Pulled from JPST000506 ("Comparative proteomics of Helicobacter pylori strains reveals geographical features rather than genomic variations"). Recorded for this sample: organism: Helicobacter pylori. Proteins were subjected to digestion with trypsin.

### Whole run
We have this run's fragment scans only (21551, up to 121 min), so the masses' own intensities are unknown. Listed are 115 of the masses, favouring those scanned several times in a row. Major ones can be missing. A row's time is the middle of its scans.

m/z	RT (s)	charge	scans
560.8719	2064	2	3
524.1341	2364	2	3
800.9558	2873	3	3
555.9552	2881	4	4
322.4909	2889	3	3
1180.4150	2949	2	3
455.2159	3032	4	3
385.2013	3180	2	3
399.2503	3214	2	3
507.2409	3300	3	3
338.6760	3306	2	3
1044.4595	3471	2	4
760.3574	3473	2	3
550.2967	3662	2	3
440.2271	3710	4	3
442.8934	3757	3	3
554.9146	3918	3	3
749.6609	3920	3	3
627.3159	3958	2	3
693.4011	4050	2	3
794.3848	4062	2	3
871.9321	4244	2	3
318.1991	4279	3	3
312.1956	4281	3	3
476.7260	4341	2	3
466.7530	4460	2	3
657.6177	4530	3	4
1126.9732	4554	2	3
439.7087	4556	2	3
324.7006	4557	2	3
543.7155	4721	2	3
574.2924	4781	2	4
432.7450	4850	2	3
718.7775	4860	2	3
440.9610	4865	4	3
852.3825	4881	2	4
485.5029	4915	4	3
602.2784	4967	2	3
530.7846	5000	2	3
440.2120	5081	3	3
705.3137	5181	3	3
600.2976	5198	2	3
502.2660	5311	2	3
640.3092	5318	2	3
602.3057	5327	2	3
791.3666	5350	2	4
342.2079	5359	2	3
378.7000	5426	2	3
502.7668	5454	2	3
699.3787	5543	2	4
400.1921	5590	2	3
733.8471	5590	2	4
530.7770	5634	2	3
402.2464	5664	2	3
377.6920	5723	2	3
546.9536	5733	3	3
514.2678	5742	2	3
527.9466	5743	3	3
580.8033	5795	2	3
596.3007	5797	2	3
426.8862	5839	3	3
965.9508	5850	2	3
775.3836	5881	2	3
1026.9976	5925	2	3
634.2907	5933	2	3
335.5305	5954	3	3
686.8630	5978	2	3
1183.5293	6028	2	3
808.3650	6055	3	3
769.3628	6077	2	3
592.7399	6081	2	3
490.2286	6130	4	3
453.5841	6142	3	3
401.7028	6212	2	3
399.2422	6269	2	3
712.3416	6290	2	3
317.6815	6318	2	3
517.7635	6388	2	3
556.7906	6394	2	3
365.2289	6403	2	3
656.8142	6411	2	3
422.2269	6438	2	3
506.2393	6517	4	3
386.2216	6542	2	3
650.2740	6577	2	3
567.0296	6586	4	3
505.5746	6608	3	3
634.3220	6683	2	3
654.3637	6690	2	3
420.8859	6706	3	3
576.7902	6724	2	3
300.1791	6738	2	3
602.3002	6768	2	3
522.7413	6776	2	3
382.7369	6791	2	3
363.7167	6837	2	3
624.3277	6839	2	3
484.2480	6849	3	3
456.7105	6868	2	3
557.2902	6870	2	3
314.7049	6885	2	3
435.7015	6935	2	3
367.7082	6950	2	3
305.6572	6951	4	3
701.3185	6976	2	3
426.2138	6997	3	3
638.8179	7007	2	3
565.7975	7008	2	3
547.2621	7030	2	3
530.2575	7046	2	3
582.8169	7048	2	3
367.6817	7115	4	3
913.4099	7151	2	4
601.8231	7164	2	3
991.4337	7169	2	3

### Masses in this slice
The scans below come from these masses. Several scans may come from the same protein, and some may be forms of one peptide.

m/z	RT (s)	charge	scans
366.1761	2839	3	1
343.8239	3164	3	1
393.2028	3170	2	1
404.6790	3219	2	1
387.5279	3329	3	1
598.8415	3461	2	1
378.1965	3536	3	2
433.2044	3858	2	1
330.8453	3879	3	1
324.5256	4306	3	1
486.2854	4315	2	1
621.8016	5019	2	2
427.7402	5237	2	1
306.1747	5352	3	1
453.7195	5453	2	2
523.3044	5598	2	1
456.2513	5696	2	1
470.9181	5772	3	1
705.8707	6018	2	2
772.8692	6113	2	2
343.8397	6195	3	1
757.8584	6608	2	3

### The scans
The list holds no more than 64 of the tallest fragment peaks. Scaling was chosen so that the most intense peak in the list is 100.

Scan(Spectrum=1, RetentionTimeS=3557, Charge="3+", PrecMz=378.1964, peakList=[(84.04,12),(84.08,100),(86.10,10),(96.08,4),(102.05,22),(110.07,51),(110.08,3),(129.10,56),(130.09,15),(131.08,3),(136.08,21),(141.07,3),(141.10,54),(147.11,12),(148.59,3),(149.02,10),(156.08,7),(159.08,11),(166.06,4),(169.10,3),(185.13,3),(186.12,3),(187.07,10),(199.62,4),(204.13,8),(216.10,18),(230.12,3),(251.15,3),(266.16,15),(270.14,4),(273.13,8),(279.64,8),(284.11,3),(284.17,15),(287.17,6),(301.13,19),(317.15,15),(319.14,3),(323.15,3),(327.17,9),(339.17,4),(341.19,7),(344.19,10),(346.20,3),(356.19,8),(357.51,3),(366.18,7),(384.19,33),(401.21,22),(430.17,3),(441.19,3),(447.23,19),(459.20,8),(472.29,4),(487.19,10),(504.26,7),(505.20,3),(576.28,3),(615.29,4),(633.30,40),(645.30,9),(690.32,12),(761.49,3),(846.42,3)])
Annotation:
147.11: y1
284.17: y2
447.23: y3
576.28: y4
633.30: y5
317.15: y5 2+
846.42: y8
186.12: b1
287.17: b2
344.19: b3
401.21: b4
129.10: y1-H2O
130.09: y1-NH3
266.16: y2-H2O
279.64: y4-H2O 2+
615.29: y5-H2O
270.14: b2-NH3
327.17: b3-NH3
384.19: b4-NH3
216.10: internal-TGG
430.17: internal-EYH
487.19: internal-GEYH
84.04: imm. E-H2O
84.08: imm. K-NH3
102.05: imm. E
110.07: imm. H
136.08: imm. Y
Match: (cam)-KTGGVGEYHK
Confidence in the match: 85%

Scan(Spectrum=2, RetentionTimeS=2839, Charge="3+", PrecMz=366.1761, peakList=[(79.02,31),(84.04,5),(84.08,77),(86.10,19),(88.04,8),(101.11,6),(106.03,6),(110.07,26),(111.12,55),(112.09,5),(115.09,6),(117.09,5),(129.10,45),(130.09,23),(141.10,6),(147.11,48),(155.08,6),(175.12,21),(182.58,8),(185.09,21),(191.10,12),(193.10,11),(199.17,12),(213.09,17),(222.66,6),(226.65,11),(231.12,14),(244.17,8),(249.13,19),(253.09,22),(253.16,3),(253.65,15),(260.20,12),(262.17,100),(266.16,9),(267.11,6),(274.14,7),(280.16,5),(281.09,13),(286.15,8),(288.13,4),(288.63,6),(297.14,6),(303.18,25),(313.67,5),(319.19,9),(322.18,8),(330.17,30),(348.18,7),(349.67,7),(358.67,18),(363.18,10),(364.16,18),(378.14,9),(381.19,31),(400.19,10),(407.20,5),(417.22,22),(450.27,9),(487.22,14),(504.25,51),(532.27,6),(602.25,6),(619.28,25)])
Annotation:
175.12: y1
303.18: y2
417.22: y3
504.25: y4
619.28: y5
358.67: y6 2+
266.16: b2
381.19: b3
191.10: b3 2+
297.14: b5 2+
286.15: y2-NH3
400.19: y3-NH3
487.22: y4-NH3
602.25: y5-NH3
349.67: y6-H2O 2+
249.13: b2-NH3
363.18: b3-H2O
364.16: b3-NH3
182.58: b3-NH3 2+
288.13: b5-H2O 2+
288.63: b5-NH3 2+
101.11: a1
84.04: imm. Q-NH3
84.08: imm. K-NH3
88.04: imm. D
110.07: imm. H
112.09: imm. R-NH3
Match: KHDPDSNQR
Confidence in the match: 99%

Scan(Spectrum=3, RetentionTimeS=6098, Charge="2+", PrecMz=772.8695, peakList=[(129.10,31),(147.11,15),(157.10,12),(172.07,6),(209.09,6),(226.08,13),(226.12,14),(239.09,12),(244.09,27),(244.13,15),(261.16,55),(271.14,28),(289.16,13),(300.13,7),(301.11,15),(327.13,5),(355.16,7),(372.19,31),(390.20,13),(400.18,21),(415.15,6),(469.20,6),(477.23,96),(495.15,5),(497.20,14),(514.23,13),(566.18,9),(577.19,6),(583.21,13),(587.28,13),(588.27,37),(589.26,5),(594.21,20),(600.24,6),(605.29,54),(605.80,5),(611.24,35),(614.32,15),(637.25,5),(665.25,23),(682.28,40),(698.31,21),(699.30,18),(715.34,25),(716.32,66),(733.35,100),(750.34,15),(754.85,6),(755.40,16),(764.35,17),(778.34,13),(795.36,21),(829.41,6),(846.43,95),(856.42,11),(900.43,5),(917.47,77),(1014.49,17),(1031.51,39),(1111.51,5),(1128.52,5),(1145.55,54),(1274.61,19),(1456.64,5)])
Annotation:
147.11: y1
261.16: y2
390.20: y3
477.23: y4
605.29: y5
733.35: y6
846.43: y7
917.47: y8
1031.51: y9
1145.55: y10
1274.61: y11
157.10: b2
271.14: b3
400.18: b4
514.23: b5
699.30: b7
244.13: y2-NH3
372.19: y3-H2O
587.28: y5-H2O
588.27: y5-NH3
715.34: y6-H2O
716.32: y6-NH3
829.41: y7-NH3
900.43: y8-NH3
1014.49: y9-NH3
1128.52: y10-NH3
497.20: b5-NH3
611.24: b6-NH3
682.28: b7-NH3
795.36: b8-NH3
129.10: a2
764.35: precursor-NH3 2+
172.07: internal-GN
226.08: internal-NE-H2O
244.09: internal-NE
300.13: internal-NNA
301.11: internal-GNE
Match: VGNENNAIQQSENK
Confidence in the match: 75%

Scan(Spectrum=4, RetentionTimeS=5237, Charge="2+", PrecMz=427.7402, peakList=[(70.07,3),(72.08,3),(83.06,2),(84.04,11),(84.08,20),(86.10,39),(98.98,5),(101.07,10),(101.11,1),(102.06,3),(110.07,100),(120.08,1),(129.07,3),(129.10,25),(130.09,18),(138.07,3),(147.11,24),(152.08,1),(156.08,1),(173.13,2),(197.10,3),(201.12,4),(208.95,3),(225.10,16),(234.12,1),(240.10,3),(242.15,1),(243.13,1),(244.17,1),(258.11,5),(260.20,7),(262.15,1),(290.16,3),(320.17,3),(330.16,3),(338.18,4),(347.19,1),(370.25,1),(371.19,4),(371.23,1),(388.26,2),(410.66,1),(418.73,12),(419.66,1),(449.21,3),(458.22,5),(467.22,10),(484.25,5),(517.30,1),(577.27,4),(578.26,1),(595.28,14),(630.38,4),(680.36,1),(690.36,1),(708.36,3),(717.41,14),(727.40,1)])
Annotation:
147.11: y1
260.20: y2
388.26: y3
517.30: y4
630.38: y5
717.41: y6
225.10: b2
338.18: b3
467.22: b4
234.12: b4 2+
595.28: b5
708.36: b6
129.10: y1-H2O
130.09: y1-NH3
370.25: y3-H2O
320.17: b3-H2O
449.21: b4-H2O
577.27: b5-H2O
690.36: b6-H2O
197.10: a2
418.73: precursor-H2O 2+
173.13: internal-SL-CO
201.12: internal-SL
240.10: internal-EQ-H2O
242.15: internal-QI
243.13: internal-LE
258.11: internal-EQ
330.16: internal-SLE
371.19: internal-LEQ
458.22: internal-SLEQ
84.04: imm. E-H2O
84.08: imm. K-NH3
86.10: imm. L/I
101.07: imm. Q
101.11: imm. K
102.06: imm. E
110.07: imm. H
Match: HSLEQIK
Confidence in the match: 85%
Also possible: HSIEQLK 10%

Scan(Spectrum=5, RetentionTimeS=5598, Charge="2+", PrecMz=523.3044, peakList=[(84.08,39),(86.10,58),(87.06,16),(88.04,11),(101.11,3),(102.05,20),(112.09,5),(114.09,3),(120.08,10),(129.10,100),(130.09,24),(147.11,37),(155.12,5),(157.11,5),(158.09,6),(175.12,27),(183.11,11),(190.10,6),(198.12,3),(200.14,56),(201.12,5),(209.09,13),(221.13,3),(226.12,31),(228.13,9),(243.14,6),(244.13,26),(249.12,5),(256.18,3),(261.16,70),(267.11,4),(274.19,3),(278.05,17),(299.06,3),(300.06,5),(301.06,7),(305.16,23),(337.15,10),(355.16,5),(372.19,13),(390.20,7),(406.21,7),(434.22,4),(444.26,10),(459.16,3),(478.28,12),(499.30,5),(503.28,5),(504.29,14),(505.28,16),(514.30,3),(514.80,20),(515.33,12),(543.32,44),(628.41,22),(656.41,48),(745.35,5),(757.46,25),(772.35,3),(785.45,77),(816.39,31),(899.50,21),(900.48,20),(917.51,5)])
Annotation:
147.11: y1
261.16: y2
390.20: y3
503.28: y4
256.18: b2
444.26: b4
543.32: b5
656.41: b6
785.45: b7
899.50: b8
129.10: y1-H2O
130.09: y1-NH3
243.14: y2-H2O
244.13: y2-NH3
372.19: y3-H2O
515.33: a5
628.41: a6
757.46: a7
183.11: internal-TV-H2O
201.12: internal-TV
84.08: imm. K-NH3
86.10: imm. L/I
87.06: imm. N
101.11: imm. K
102.05: imm. E
112.09: imm. R-NH3
Match: RVSTVLENK
Confidence in the match: 99%

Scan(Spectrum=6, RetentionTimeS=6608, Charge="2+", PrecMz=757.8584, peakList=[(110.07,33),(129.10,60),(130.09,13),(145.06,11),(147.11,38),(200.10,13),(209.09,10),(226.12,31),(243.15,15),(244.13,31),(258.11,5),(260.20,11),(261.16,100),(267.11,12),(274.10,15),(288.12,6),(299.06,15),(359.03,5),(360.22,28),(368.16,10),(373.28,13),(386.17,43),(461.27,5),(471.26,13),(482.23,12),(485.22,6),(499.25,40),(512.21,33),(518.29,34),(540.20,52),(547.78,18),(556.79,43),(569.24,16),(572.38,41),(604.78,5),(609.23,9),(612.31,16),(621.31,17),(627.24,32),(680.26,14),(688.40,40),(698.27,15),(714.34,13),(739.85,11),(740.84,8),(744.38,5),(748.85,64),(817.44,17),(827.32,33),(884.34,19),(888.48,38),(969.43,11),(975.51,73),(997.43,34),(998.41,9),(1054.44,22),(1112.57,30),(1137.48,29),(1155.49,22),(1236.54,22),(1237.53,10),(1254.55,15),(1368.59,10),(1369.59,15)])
Annotation:
147.11: y1
261.16: y2
360.22: y3
461.27: y4
518.29: y5
688.40: y7
817.44: y8
888.48: y9
975.51: y10
1112.57: y11
556.79: y11 2+
621.31: y12 2+
714.34: y14 2+
145.06: b2
274.10: b3
540.20: b5
627.24: b6
698.27: b7
827.32: b8
884.34: b9
997.43: b10
1054.44: b11
1155.49: b12
1254.55: b13
129.10: y1-H2O
130.09: y1-NH3
243.15: y2-H2O
244.13: y2-NH3
547.78: y11-H2O 2+
609.23: b6-H2O
680.26: b7-H2O
1137.48: b12-H2O
569.24: b12-H2O 2+
1236.54: b13-H2O
512.21: a5
969.43: a10
748.85: precursor-H2O 2+
258.11: internal-AEG
267.11: internal-EH
288.12: internal-SAE
110.07: imm. H
Match: SGEEHSAEGLGTVNK
Confidence in the match: 99%

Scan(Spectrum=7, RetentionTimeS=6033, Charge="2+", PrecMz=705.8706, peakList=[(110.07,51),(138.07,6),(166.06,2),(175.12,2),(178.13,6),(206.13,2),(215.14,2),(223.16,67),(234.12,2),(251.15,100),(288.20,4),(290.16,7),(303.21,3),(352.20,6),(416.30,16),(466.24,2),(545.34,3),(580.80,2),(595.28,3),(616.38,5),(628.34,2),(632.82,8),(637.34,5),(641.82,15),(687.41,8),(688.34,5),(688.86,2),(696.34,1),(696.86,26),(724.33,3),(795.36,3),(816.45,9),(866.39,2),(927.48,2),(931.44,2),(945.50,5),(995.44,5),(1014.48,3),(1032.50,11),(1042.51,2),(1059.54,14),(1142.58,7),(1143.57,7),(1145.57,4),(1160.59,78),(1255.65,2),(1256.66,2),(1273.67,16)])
Annotation:
303.21: y2
416.30: y3
545.34: y4
616.38: y5
687.41: y6
816.45: y7
945.50: y8
1059.54: y9
1160.59: y10
580.80: y10 2+
1273.67: y11
637.34: y11 2+
251.15: b2
352.20: b3
466.24: b4
595.28: b5
724.33: b6
795.36: b7
866.39: b8
995.44: b9
632.82: b11 2+
927.48: y8-H2O
1042.51: y9-NH3
1142.58: y10-H2O
1143.57: y10-NH3
1256.66: y11-NH3
628.34: y11-H2O 2+
223.16: a2
696.86: precursor-H2O 2+
215.14: internal-LT
110.07: imm. H
Match: HLTNEEAAEIRK
Confidence in the match: 99%

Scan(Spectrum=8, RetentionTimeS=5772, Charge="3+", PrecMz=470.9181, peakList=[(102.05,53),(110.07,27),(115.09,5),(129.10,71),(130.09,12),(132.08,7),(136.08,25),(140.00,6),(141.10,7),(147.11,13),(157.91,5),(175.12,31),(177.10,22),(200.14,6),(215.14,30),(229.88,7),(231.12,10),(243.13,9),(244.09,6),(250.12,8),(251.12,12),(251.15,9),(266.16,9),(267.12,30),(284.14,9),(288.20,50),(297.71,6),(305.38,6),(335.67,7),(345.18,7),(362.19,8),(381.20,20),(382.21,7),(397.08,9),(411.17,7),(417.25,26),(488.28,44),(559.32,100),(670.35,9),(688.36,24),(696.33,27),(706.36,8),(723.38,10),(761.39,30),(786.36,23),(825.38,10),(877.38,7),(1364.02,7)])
Annotation:
175.12: y1
288.20: y2
417.25: y3
488.28: y4
559.32: y5
688.36: y6
266.16: b2
723.38: b6
362.19: b6 2+
670.35: y6-H2O
706.36: b6-NH3
102.05: imm. E
110.07: imm. H
Match: KHLTNEEAAEIR
Confidence in the match: 99%

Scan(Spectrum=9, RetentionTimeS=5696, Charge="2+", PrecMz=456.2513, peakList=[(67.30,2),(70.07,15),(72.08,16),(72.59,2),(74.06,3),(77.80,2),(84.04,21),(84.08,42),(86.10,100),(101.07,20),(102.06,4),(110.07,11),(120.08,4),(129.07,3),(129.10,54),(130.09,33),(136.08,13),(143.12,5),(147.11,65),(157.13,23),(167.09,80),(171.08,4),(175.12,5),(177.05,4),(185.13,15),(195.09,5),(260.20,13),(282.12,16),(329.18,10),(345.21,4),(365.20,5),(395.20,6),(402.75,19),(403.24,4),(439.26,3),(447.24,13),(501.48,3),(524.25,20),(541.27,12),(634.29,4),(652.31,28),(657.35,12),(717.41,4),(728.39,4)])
Annotation:
147.11: y1
260.20: y2
717.41: y6
282.12: b2
395.20: b3
524.25: b4
652.31: b5
129.10: y1-H2O
130.09: y1-NH3
634.29: b5-H2O
167.09: a1
447.24: precursor-H2O 2+
84.04: imm. E-H2O
84.08: imm. K-NH3
86.10: imm. L/I
101.07: imm. Q
102.06: imm. E
110.07: imm. H
Match: H(cam)SLEQIK
Confidence in the match: 40%
Also possible: (cam)-HSLEQIK 25%; (cam)-HSIEQLK 25%

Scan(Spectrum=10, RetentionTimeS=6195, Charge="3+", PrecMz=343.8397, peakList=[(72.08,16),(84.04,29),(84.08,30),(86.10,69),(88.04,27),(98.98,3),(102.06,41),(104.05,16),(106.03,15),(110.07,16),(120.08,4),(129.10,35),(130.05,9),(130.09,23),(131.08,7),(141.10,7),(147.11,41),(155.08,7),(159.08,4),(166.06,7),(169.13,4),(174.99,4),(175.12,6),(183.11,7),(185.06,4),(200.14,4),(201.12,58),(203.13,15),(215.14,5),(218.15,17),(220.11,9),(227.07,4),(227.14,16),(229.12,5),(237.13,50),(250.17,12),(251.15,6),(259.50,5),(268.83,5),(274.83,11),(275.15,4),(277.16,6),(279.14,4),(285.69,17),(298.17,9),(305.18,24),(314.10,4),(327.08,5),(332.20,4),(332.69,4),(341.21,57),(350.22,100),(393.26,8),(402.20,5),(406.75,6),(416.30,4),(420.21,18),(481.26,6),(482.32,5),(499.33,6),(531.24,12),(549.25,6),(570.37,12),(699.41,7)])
Annotation:
147.11: y1
218.15: y2
305.18: y3
420.21: y4
549.25: y5
237.13: b2
350.22: b3
481.26: b4
129.10: y1-H2O
130.09: y1-NH3
200.14: y2-H2O
201.12: y2-NH3
402.20: y4-H2O
531.24: y5-H2O
332.20: b3-H2O
131.08: internal-SA-CO
159.08: internal-SA
251.15: internal-HL
72.08: imm. V
84.04: imm. E-H2O
84.08: imm. K-NH3
86.10: imm. L/I
88.04: imm. D
102.06: imm. E
104.05: imm. M
110.07: imm. H
Match: VHLMEDSAK
Confidence in the match: 99%

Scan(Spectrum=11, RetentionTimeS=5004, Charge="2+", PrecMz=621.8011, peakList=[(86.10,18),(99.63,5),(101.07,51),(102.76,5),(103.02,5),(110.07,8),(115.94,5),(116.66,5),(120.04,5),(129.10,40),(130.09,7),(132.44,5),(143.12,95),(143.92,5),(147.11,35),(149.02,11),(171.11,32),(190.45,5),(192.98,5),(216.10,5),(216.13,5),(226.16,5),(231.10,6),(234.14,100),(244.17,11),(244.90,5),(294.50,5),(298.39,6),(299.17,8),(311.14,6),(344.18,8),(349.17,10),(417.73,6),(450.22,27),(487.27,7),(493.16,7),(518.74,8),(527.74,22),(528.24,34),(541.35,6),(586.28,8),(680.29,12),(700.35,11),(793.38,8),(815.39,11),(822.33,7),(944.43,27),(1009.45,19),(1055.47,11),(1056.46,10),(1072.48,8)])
Annotation:
147.11: y1
234.14: y2
349.17: y3
450.22: y4
700.35: y6
815.39: y7
944.43: y8
1072.48: y9
586.28: y10 2+
171.11: b2
299.17: b3
680.29: b6
793.38: b7
1009.45: b9
129.10: y1-H2O
130.09: y1-NH3
216.13: y2-H2O
1055.47: y9-NH3
527.74: y9-H2O 2+
528.24: y9-NH3 2+
143.12: a2
86.10: imm. L/I
101.07: imm. Q
110.07: imm. H
Match: AVQEDHITDSK
Confidence in the match: 99%

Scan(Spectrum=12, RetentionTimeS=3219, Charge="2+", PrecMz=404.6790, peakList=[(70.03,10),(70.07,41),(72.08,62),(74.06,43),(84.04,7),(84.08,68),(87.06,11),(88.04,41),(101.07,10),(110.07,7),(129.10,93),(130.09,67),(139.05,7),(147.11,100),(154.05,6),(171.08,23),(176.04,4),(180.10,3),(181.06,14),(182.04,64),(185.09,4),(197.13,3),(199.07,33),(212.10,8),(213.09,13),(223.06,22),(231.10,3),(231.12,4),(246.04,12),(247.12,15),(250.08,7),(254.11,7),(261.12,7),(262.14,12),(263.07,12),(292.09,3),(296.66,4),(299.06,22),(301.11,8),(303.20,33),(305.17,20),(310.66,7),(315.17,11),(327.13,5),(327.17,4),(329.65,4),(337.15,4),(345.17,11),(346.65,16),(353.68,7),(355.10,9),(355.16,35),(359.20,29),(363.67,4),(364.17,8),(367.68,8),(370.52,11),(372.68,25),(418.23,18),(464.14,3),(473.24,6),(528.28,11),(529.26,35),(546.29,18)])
Annotation:
147.11: y1
303.20: y3
418.23: y4
546.29: y5
263.07: b2
129.10: y1-H2O
130.09: y1-NH3
528.28: y5-H2O
529.26: y5-NH3
199.07: b2-CH4SO
327.13: b3-CH4SO
88.04: a1
372.68: precursor-CH4SO 2+
301.11: internal-QDG
72.08: imm. V
84.04: imm. Q-NH3
84.08: imm. K-NH3
101.07: imm. Q
Match: DM(ox)QDGVK
Confidence in the match: 98%

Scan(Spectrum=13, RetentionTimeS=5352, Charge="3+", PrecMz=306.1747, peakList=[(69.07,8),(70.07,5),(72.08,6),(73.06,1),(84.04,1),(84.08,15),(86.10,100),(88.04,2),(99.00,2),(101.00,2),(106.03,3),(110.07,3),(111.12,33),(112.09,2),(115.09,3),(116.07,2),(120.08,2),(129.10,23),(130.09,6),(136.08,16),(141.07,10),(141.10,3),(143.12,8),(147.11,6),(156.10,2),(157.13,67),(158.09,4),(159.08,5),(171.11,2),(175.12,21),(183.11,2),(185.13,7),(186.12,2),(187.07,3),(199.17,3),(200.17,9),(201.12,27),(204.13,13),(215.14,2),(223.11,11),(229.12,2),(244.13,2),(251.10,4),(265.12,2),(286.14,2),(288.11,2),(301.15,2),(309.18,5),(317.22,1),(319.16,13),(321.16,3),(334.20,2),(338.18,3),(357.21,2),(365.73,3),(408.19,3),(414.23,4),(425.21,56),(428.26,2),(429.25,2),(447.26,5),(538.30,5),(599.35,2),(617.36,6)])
Annotation:
147.11: y1
204.13: y2
319.16: y3
447.26: y4
617.36: y6
309.18: y6 2+
365.73: y7 2+
187.07: b2
129.10: y1-H2O
130.09: y1-NH3
186.12: y2-H2O
301.15: y3-H2O
429.25: y4-H2O
599.35: y6-H2O
357.21: y7-NH3 2+
414.23: y8-H2O 2+
159.08: a2
286.14: internal-DIG
84.08: imm. K-NH3
86.10: imm. L/I
88.04: imm. D
Match: ADIGIKDGK
Confidence in the match: 99%

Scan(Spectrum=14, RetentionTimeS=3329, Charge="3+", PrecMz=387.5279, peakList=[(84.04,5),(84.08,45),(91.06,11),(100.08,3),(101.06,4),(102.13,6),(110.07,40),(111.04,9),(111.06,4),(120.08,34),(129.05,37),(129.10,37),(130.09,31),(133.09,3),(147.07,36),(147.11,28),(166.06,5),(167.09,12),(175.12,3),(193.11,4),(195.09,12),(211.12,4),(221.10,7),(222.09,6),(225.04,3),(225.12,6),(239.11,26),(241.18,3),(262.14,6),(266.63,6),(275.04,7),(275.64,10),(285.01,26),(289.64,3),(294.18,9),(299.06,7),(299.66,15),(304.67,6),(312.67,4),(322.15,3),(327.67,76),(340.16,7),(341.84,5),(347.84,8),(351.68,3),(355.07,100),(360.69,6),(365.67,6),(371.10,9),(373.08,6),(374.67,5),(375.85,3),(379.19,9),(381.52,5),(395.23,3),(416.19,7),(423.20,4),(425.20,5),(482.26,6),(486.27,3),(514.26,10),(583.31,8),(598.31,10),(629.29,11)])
Annotation:
147.11: y1
294.18: y2
395.23: y3
482.26: y4
583.31: y5
360.69: y6 2+
239.11: b2
340.16: b3
289.64: b5 2+
129.10: y1-H2O
130.09: y1-NH3
351.68: y6-H2O 2+
221.10: b2-H2O
111.06: b2-H2O 2+
322.15: b3-H2O
423.20: b4-H2O
374.67: b7-H2O 2+
425.20: b8-H2O 2+
211.12: a2
381.52: precursor-H2O 3+
84.08: imm. K-NH3
110.07: imm. H
120.08: imm. F
Match: THTTHTSTFK
Confidence in the match: 99%

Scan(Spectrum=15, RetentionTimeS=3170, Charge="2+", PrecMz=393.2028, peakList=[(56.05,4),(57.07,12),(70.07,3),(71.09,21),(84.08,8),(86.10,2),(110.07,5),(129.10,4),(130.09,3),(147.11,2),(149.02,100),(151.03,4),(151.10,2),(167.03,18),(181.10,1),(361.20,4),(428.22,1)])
Annotation:
147.11: y1
428.22: y4
129.10: y1-H2O
130.09: y1-NH3
181.10: b2-CH4SO
361.20: precursor-CH4SO 2+
70.07: imm. P
84.08: imm. K-NH3
86.10: imm. L/I
110.07: imm. H
Match: M(ox)PLGSHK
Confidence in the match: 90%

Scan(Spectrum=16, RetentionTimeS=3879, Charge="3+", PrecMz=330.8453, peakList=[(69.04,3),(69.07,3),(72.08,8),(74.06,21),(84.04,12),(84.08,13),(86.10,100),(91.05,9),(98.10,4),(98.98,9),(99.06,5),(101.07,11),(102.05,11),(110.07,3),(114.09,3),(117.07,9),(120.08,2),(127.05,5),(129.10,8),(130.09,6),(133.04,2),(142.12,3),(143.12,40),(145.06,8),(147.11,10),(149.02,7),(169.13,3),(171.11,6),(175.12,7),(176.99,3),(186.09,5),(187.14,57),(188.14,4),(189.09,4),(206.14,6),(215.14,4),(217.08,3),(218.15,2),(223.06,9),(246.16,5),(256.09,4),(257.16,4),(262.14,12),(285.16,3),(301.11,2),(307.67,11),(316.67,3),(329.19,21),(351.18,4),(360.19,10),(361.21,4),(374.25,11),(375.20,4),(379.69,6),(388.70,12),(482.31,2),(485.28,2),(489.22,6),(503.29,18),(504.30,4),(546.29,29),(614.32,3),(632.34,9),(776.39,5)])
Annotation:
147.11: y1
74.06: y1 2+
374.25: y3
503.29: y4
632.34: y5
316.67: y5 2+
360.19: y6 2+
776.39: y7
388.70: y7 2+
215.14: b2
129.10: y1-H2O
130.09: y1-NH3
485.28: y4-H2O
614.32: y5-H2O
307.67: y5-H2O 2+
351.18: y6-H2O 2+
379.69: y7-H2O 2+
187.14: a2
117.07: internal-GS-CO
127.05: internal-GS-H2O
143.12: internal-LG-CO
145.06: internal-GS
171.11: internal-LG
189.09: internal-SE-CO
217.08: internal-SE
84.04: imm. E-H2O
84.08: imm. K-NH3
86.10: imm. L/I
102.05: imm. E
Match: TLGSEEARK
Confidence in the match: 99%

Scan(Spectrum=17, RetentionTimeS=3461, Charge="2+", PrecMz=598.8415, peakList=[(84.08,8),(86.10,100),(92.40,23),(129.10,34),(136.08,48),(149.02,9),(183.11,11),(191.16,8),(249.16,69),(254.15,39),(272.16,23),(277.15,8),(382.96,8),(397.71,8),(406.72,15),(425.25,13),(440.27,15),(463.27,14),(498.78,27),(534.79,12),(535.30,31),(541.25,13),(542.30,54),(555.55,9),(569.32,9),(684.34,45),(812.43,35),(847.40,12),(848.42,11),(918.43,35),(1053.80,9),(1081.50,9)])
Annotation:
440.27: y3
569.32: y4
684.34: y5
812.43: y6
406.72: y6 2+
463.27: y7 2+
498.78: y8 2+
542.30: y9 2+
272.16: b3
129.10: y1-H2O
397.71: y6-H2O 2+
183.11: b2-H2O
254.15: b3-H2O
84.08: imm. K-NH3
86.10: imm. L/I
Match: ISAIKDEHRK
Confidence in the match: 99%

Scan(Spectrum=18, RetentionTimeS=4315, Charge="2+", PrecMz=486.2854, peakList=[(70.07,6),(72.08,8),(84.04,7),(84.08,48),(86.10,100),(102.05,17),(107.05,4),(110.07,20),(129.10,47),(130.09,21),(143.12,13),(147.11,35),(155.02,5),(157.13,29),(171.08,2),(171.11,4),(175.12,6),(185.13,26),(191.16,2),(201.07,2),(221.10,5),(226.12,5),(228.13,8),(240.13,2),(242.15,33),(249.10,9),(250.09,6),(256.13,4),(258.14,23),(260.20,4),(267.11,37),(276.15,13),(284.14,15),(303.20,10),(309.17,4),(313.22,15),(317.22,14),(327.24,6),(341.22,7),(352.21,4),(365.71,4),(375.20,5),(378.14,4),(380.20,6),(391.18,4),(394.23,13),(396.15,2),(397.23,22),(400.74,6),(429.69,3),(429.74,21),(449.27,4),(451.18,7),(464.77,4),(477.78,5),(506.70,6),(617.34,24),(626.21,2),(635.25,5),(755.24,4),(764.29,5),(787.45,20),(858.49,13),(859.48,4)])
Annotation:
147.11: y1
375.20: y4
617.34: y6
309.17: y6 2+
365.71: y7 2+
787.45: y8
394.23: y8 2+
858.49: y9
429.74: y9 2+
185.13: b2
242.15: b3
129.10: y1-H2O
130.09: y1-NH3
157.13: a2
477.78: precursor-NH3 2+
143.12: internal-GI-CO
171.11: internal-GI
228.13: internal-GIG
84.08: imm. K-NH3
86.10: imm. L/I
Match: IAGIGK(cam)GGNK
Confidence in the match: 70%

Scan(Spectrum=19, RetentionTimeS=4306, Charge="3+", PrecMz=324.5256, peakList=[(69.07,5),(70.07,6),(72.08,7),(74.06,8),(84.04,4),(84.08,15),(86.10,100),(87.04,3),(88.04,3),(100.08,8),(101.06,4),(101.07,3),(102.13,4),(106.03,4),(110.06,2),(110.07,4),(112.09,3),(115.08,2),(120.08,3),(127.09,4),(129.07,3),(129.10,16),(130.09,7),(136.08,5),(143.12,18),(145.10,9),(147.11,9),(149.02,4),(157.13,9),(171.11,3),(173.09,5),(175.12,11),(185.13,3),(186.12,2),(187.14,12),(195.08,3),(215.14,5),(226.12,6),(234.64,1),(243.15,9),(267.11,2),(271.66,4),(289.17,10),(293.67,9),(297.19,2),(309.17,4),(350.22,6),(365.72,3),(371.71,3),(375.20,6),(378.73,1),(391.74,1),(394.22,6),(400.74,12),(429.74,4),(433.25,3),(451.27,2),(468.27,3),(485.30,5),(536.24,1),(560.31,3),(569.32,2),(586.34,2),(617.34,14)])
Annotation:
147.11: y1
74.06: y1 2+
375.20: y4
560.31: y5
617.34: y6
309.17: y6 2+
365.72: y7 2+
394.22: y8 2+
429.74: y9 2+
185.13: b2
129.10: y1-H2O
130.09: y1-NH3
157.13: a2
101.07: internal-AG-CO
129.07: internal-AG
143.12: internal-GI-CO
171.11: internal-GI
84.08: imm. K-NH3
86.10: imm. L/I
Match: IAGIGK(cam)GGNK
Confidence in the match: 75%

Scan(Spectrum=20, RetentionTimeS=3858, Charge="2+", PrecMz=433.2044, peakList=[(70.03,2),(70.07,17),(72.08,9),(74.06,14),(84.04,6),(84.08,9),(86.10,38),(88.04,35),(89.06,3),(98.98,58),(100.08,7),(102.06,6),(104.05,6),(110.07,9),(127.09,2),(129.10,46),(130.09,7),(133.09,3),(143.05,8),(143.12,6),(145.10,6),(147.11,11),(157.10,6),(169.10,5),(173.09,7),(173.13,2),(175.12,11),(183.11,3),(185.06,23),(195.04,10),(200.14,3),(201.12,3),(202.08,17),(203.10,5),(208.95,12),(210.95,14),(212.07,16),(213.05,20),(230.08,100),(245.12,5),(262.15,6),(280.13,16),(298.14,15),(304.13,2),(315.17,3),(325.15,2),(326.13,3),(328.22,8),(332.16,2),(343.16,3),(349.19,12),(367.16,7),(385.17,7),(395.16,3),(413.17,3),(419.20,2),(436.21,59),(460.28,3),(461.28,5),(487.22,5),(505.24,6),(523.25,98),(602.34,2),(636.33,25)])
Annotation:
175.12: y1
262.15: y2
349.19: y3
436.21: y4
523.25: y5
636.33: y6
230.08: b2
343.16: b3
245.12: y2-NH3
332.16: y3-NH3
505.24: y5-H2O
212.07: b2-H2O
213.05: b2-NH3
325.15: b3-H2O
326.13: b3-NH3
413.17: b4-NH3
88.04: a1
202.08: a2
315.17: a3
173.13: internal-LS-CO
183.11: internal-LS-H2O
201.12: internal-LS
86.10: imm. L/I
Match: DNLSSSSR
Confidence in the match: 99%

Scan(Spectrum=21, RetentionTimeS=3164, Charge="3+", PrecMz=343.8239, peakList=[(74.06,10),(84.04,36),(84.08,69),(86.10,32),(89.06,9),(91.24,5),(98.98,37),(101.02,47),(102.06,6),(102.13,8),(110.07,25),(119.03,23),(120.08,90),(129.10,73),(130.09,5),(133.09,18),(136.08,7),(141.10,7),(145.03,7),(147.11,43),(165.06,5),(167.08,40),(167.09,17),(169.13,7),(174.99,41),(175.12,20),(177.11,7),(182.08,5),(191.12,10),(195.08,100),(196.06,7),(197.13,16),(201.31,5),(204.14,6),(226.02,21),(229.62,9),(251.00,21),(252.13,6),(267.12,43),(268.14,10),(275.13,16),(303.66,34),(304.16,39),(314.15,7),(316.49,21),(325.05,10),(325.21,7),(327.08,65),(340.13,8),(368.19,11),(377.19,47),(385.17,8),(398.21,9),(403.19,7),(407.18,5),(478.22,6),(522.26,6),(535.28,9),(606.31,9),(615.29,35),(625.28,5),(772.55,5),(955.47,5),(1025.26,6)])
Annotation:
147.11: y1
74.06: y1 2+
204.14: y2
398.21: y3
535.28: y4
268.14: y4 2+
606.31: y5
303.66: y5 2+
377.19: y6 2+
129.10: y1-H2O
130.09: y1-NH3
102.06: a1
403.19: internal-AHH(cam)
84.04: imm. E-H2O
84.08: imm. K-NH3
110.07: imm. H
120.08: imm. F
Match: EM(ox)FAHH(cam)GK
Confidence in the match: 70%

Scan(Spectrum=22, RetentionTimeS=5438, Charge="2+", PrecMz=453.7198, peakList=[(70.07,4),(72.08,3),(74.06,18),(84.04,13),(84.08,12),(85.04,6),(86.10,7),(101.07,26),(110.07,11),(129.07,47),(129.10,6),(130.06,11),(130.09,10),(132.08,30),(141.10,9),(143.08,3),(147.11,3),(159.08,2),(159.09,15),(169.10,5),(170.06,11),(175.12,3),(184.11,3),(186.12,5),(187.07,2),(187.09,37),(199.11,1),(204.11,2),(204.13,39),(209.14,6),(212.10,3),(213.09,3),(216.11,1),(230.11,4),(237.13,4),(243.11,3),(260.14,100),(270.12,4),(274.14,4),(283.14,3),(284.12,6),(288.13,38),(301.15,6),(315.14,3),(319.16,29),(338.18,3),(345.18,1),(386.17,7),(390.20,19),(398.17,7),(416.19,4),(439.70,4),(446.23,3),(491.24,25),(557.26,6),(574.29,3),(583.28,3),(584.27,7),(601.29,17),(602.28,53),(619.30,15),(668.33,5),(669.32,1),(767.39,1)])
Annotation:
147.11: y1
319.16: y2
390.20: y3
491.24: y4
619.30: y5
288.13: b2
129.10: y1-H2O
130.09: y1-NH3
301.15: y2-H2O
601.29: y5-H2O
602.28: y5-NH3
270.12: b2-H2O
74.06: a1
260.14: a2
212.10: internal-QT-H2O
230.11: internal-QT
315.14: internal-WQ
84.04: imm. Q-NH3
84.08: imm. K-NH3
101.07: imm. Q
159.09: imm. W
Match: TWQTAD(cam)K
Confidence in the match: 65%
Also possible: TWQTADK(cam) 10%

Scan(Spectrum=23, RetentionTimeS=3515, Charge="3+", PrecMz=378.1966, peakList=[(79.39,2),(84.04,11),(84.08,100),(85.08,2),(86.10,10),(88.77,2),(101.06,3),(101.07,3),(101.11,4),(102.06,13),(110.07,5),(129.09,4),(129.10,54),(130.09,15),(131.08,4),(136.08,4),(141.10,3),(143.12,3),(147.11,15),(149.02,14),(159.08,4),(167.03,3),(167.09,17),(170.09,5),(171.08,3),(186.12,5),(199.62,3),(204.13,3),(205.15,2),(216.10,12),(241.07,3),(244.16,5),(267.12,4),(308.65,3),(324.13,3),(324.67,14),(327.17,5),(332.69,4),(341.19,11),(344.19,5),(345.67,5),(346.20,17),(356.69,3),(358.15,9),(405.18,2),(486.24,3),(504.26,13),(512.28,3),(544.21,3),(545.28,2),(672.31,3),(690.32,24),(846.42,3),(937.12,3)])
Annotation:
147.11: y1
341.19: y2
504.26: y3
690.32: y5
345.67: y5 2+
344.19: b4
129.10: y1-H2O
130.09: y1-NH3
486.24: y3-H2O
672.31: y5-H2O
327.17: b4-NH3
101.11: a1
216.10: internal-TGG
544.21: internal-GEYH(cam)
84.04: imm. E-H2O
84.08: imm. K-NH3
102.06: imm. E
110.07: imm. H
136.08: imm. Y
Match: KTGGVGEYH(cam)K
Confidence in the match: 75%

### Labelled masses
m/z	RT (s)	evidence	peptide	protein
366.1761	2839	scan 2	KHDPDSNQR	a variant or close relative of katA
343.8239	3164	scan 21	EM(ox)FAHH(cam)GK (uncertain)	ureB, if the peptide is right
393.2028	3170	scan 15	M(ox)PLGSHK	edd
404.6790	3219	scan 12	DM(ox)QDGVK	ureB
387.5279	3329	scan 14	THTTHTSTFK	Probable L-asparaginase (A0A438PV41)
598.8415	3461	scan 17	ISAIKDEHRK	edd
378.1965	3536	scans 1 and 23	(cam)-KTGGVGEYHK	Hemolysin (A0A1Q2RUL0)
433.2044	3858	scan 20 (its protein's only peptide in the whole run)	DNLSSSSR	babB (rests on one peptide)
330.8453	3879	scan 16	TLGSEEARK	fliG
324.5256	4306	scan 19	IAGIGK(cam)GGNK (uncertain)	ureB, if the peptide is right
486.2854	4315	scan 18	IAGIGK(cam)GGNK (uncertain)	ureB, if the peptide is right
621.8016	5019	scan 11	AVQEDHITDSK	Hemolysin (A0A1Q2RUL0)
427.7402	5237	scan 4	HSLEQIK	edd
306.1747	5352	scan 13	ADIGIKDGK	ureB
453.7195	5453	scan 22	TWQTAD(cam)K (uncertain)	ureB, if the peptide is right
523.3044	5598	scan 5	RVSTVLENK	fliG
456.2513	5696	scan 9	H(cam)SLEQIK (site uncertain)	edd
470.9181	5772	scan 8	KHLTNEEAAEIR	a variant or close relative of katA
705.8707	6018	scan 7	HLTNEEAAEIRK	a variant or close relative of katA
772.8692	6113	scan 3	VGNENNAIQQSENK (uncertain)	-
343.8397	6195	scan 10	VHLMEDSAK	Hemolysin (A0A1Q2RUL0)
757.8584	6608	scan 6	SGEEHSAEGLGTVNK	Hemolysin (A0A1Q2RUL0)

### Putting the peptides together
- Scans 1, 6, 10 and 11: 4 peptides of Hemolysin (F7218_05725, A0A1Q2RUL0). These scans cover residues 100-109, 147-161, 381-391 and 397-405 of its 433 residues. Scan 23 may belong here too.
- Scans 2, 7 and 8: 3 peptides of Catalase (katA, Q9ZKX5) or of its close relatives.
- Scans 4, 9, 15 and 17: 3 peptides of Phosphogluconate dehydratase (edd, P56111). These scans cover residues 4-10, 58-64 and 433-442 of its 608 residues.
- Scans 5 and 16: 2 peptides of Flagellar motor switch protein FliG (fliG, A0A7K1NYP5). These scans cover residues 96-104 and 186-194 of its 343 residues.
- Scans 12 and 13: 2 peptides of Urease subunit beta (ureB, P69996). These scans cover residues 84-92 and 103-109 of its 569 residues. Scans 18, 19, 21 and 22 may belong here too.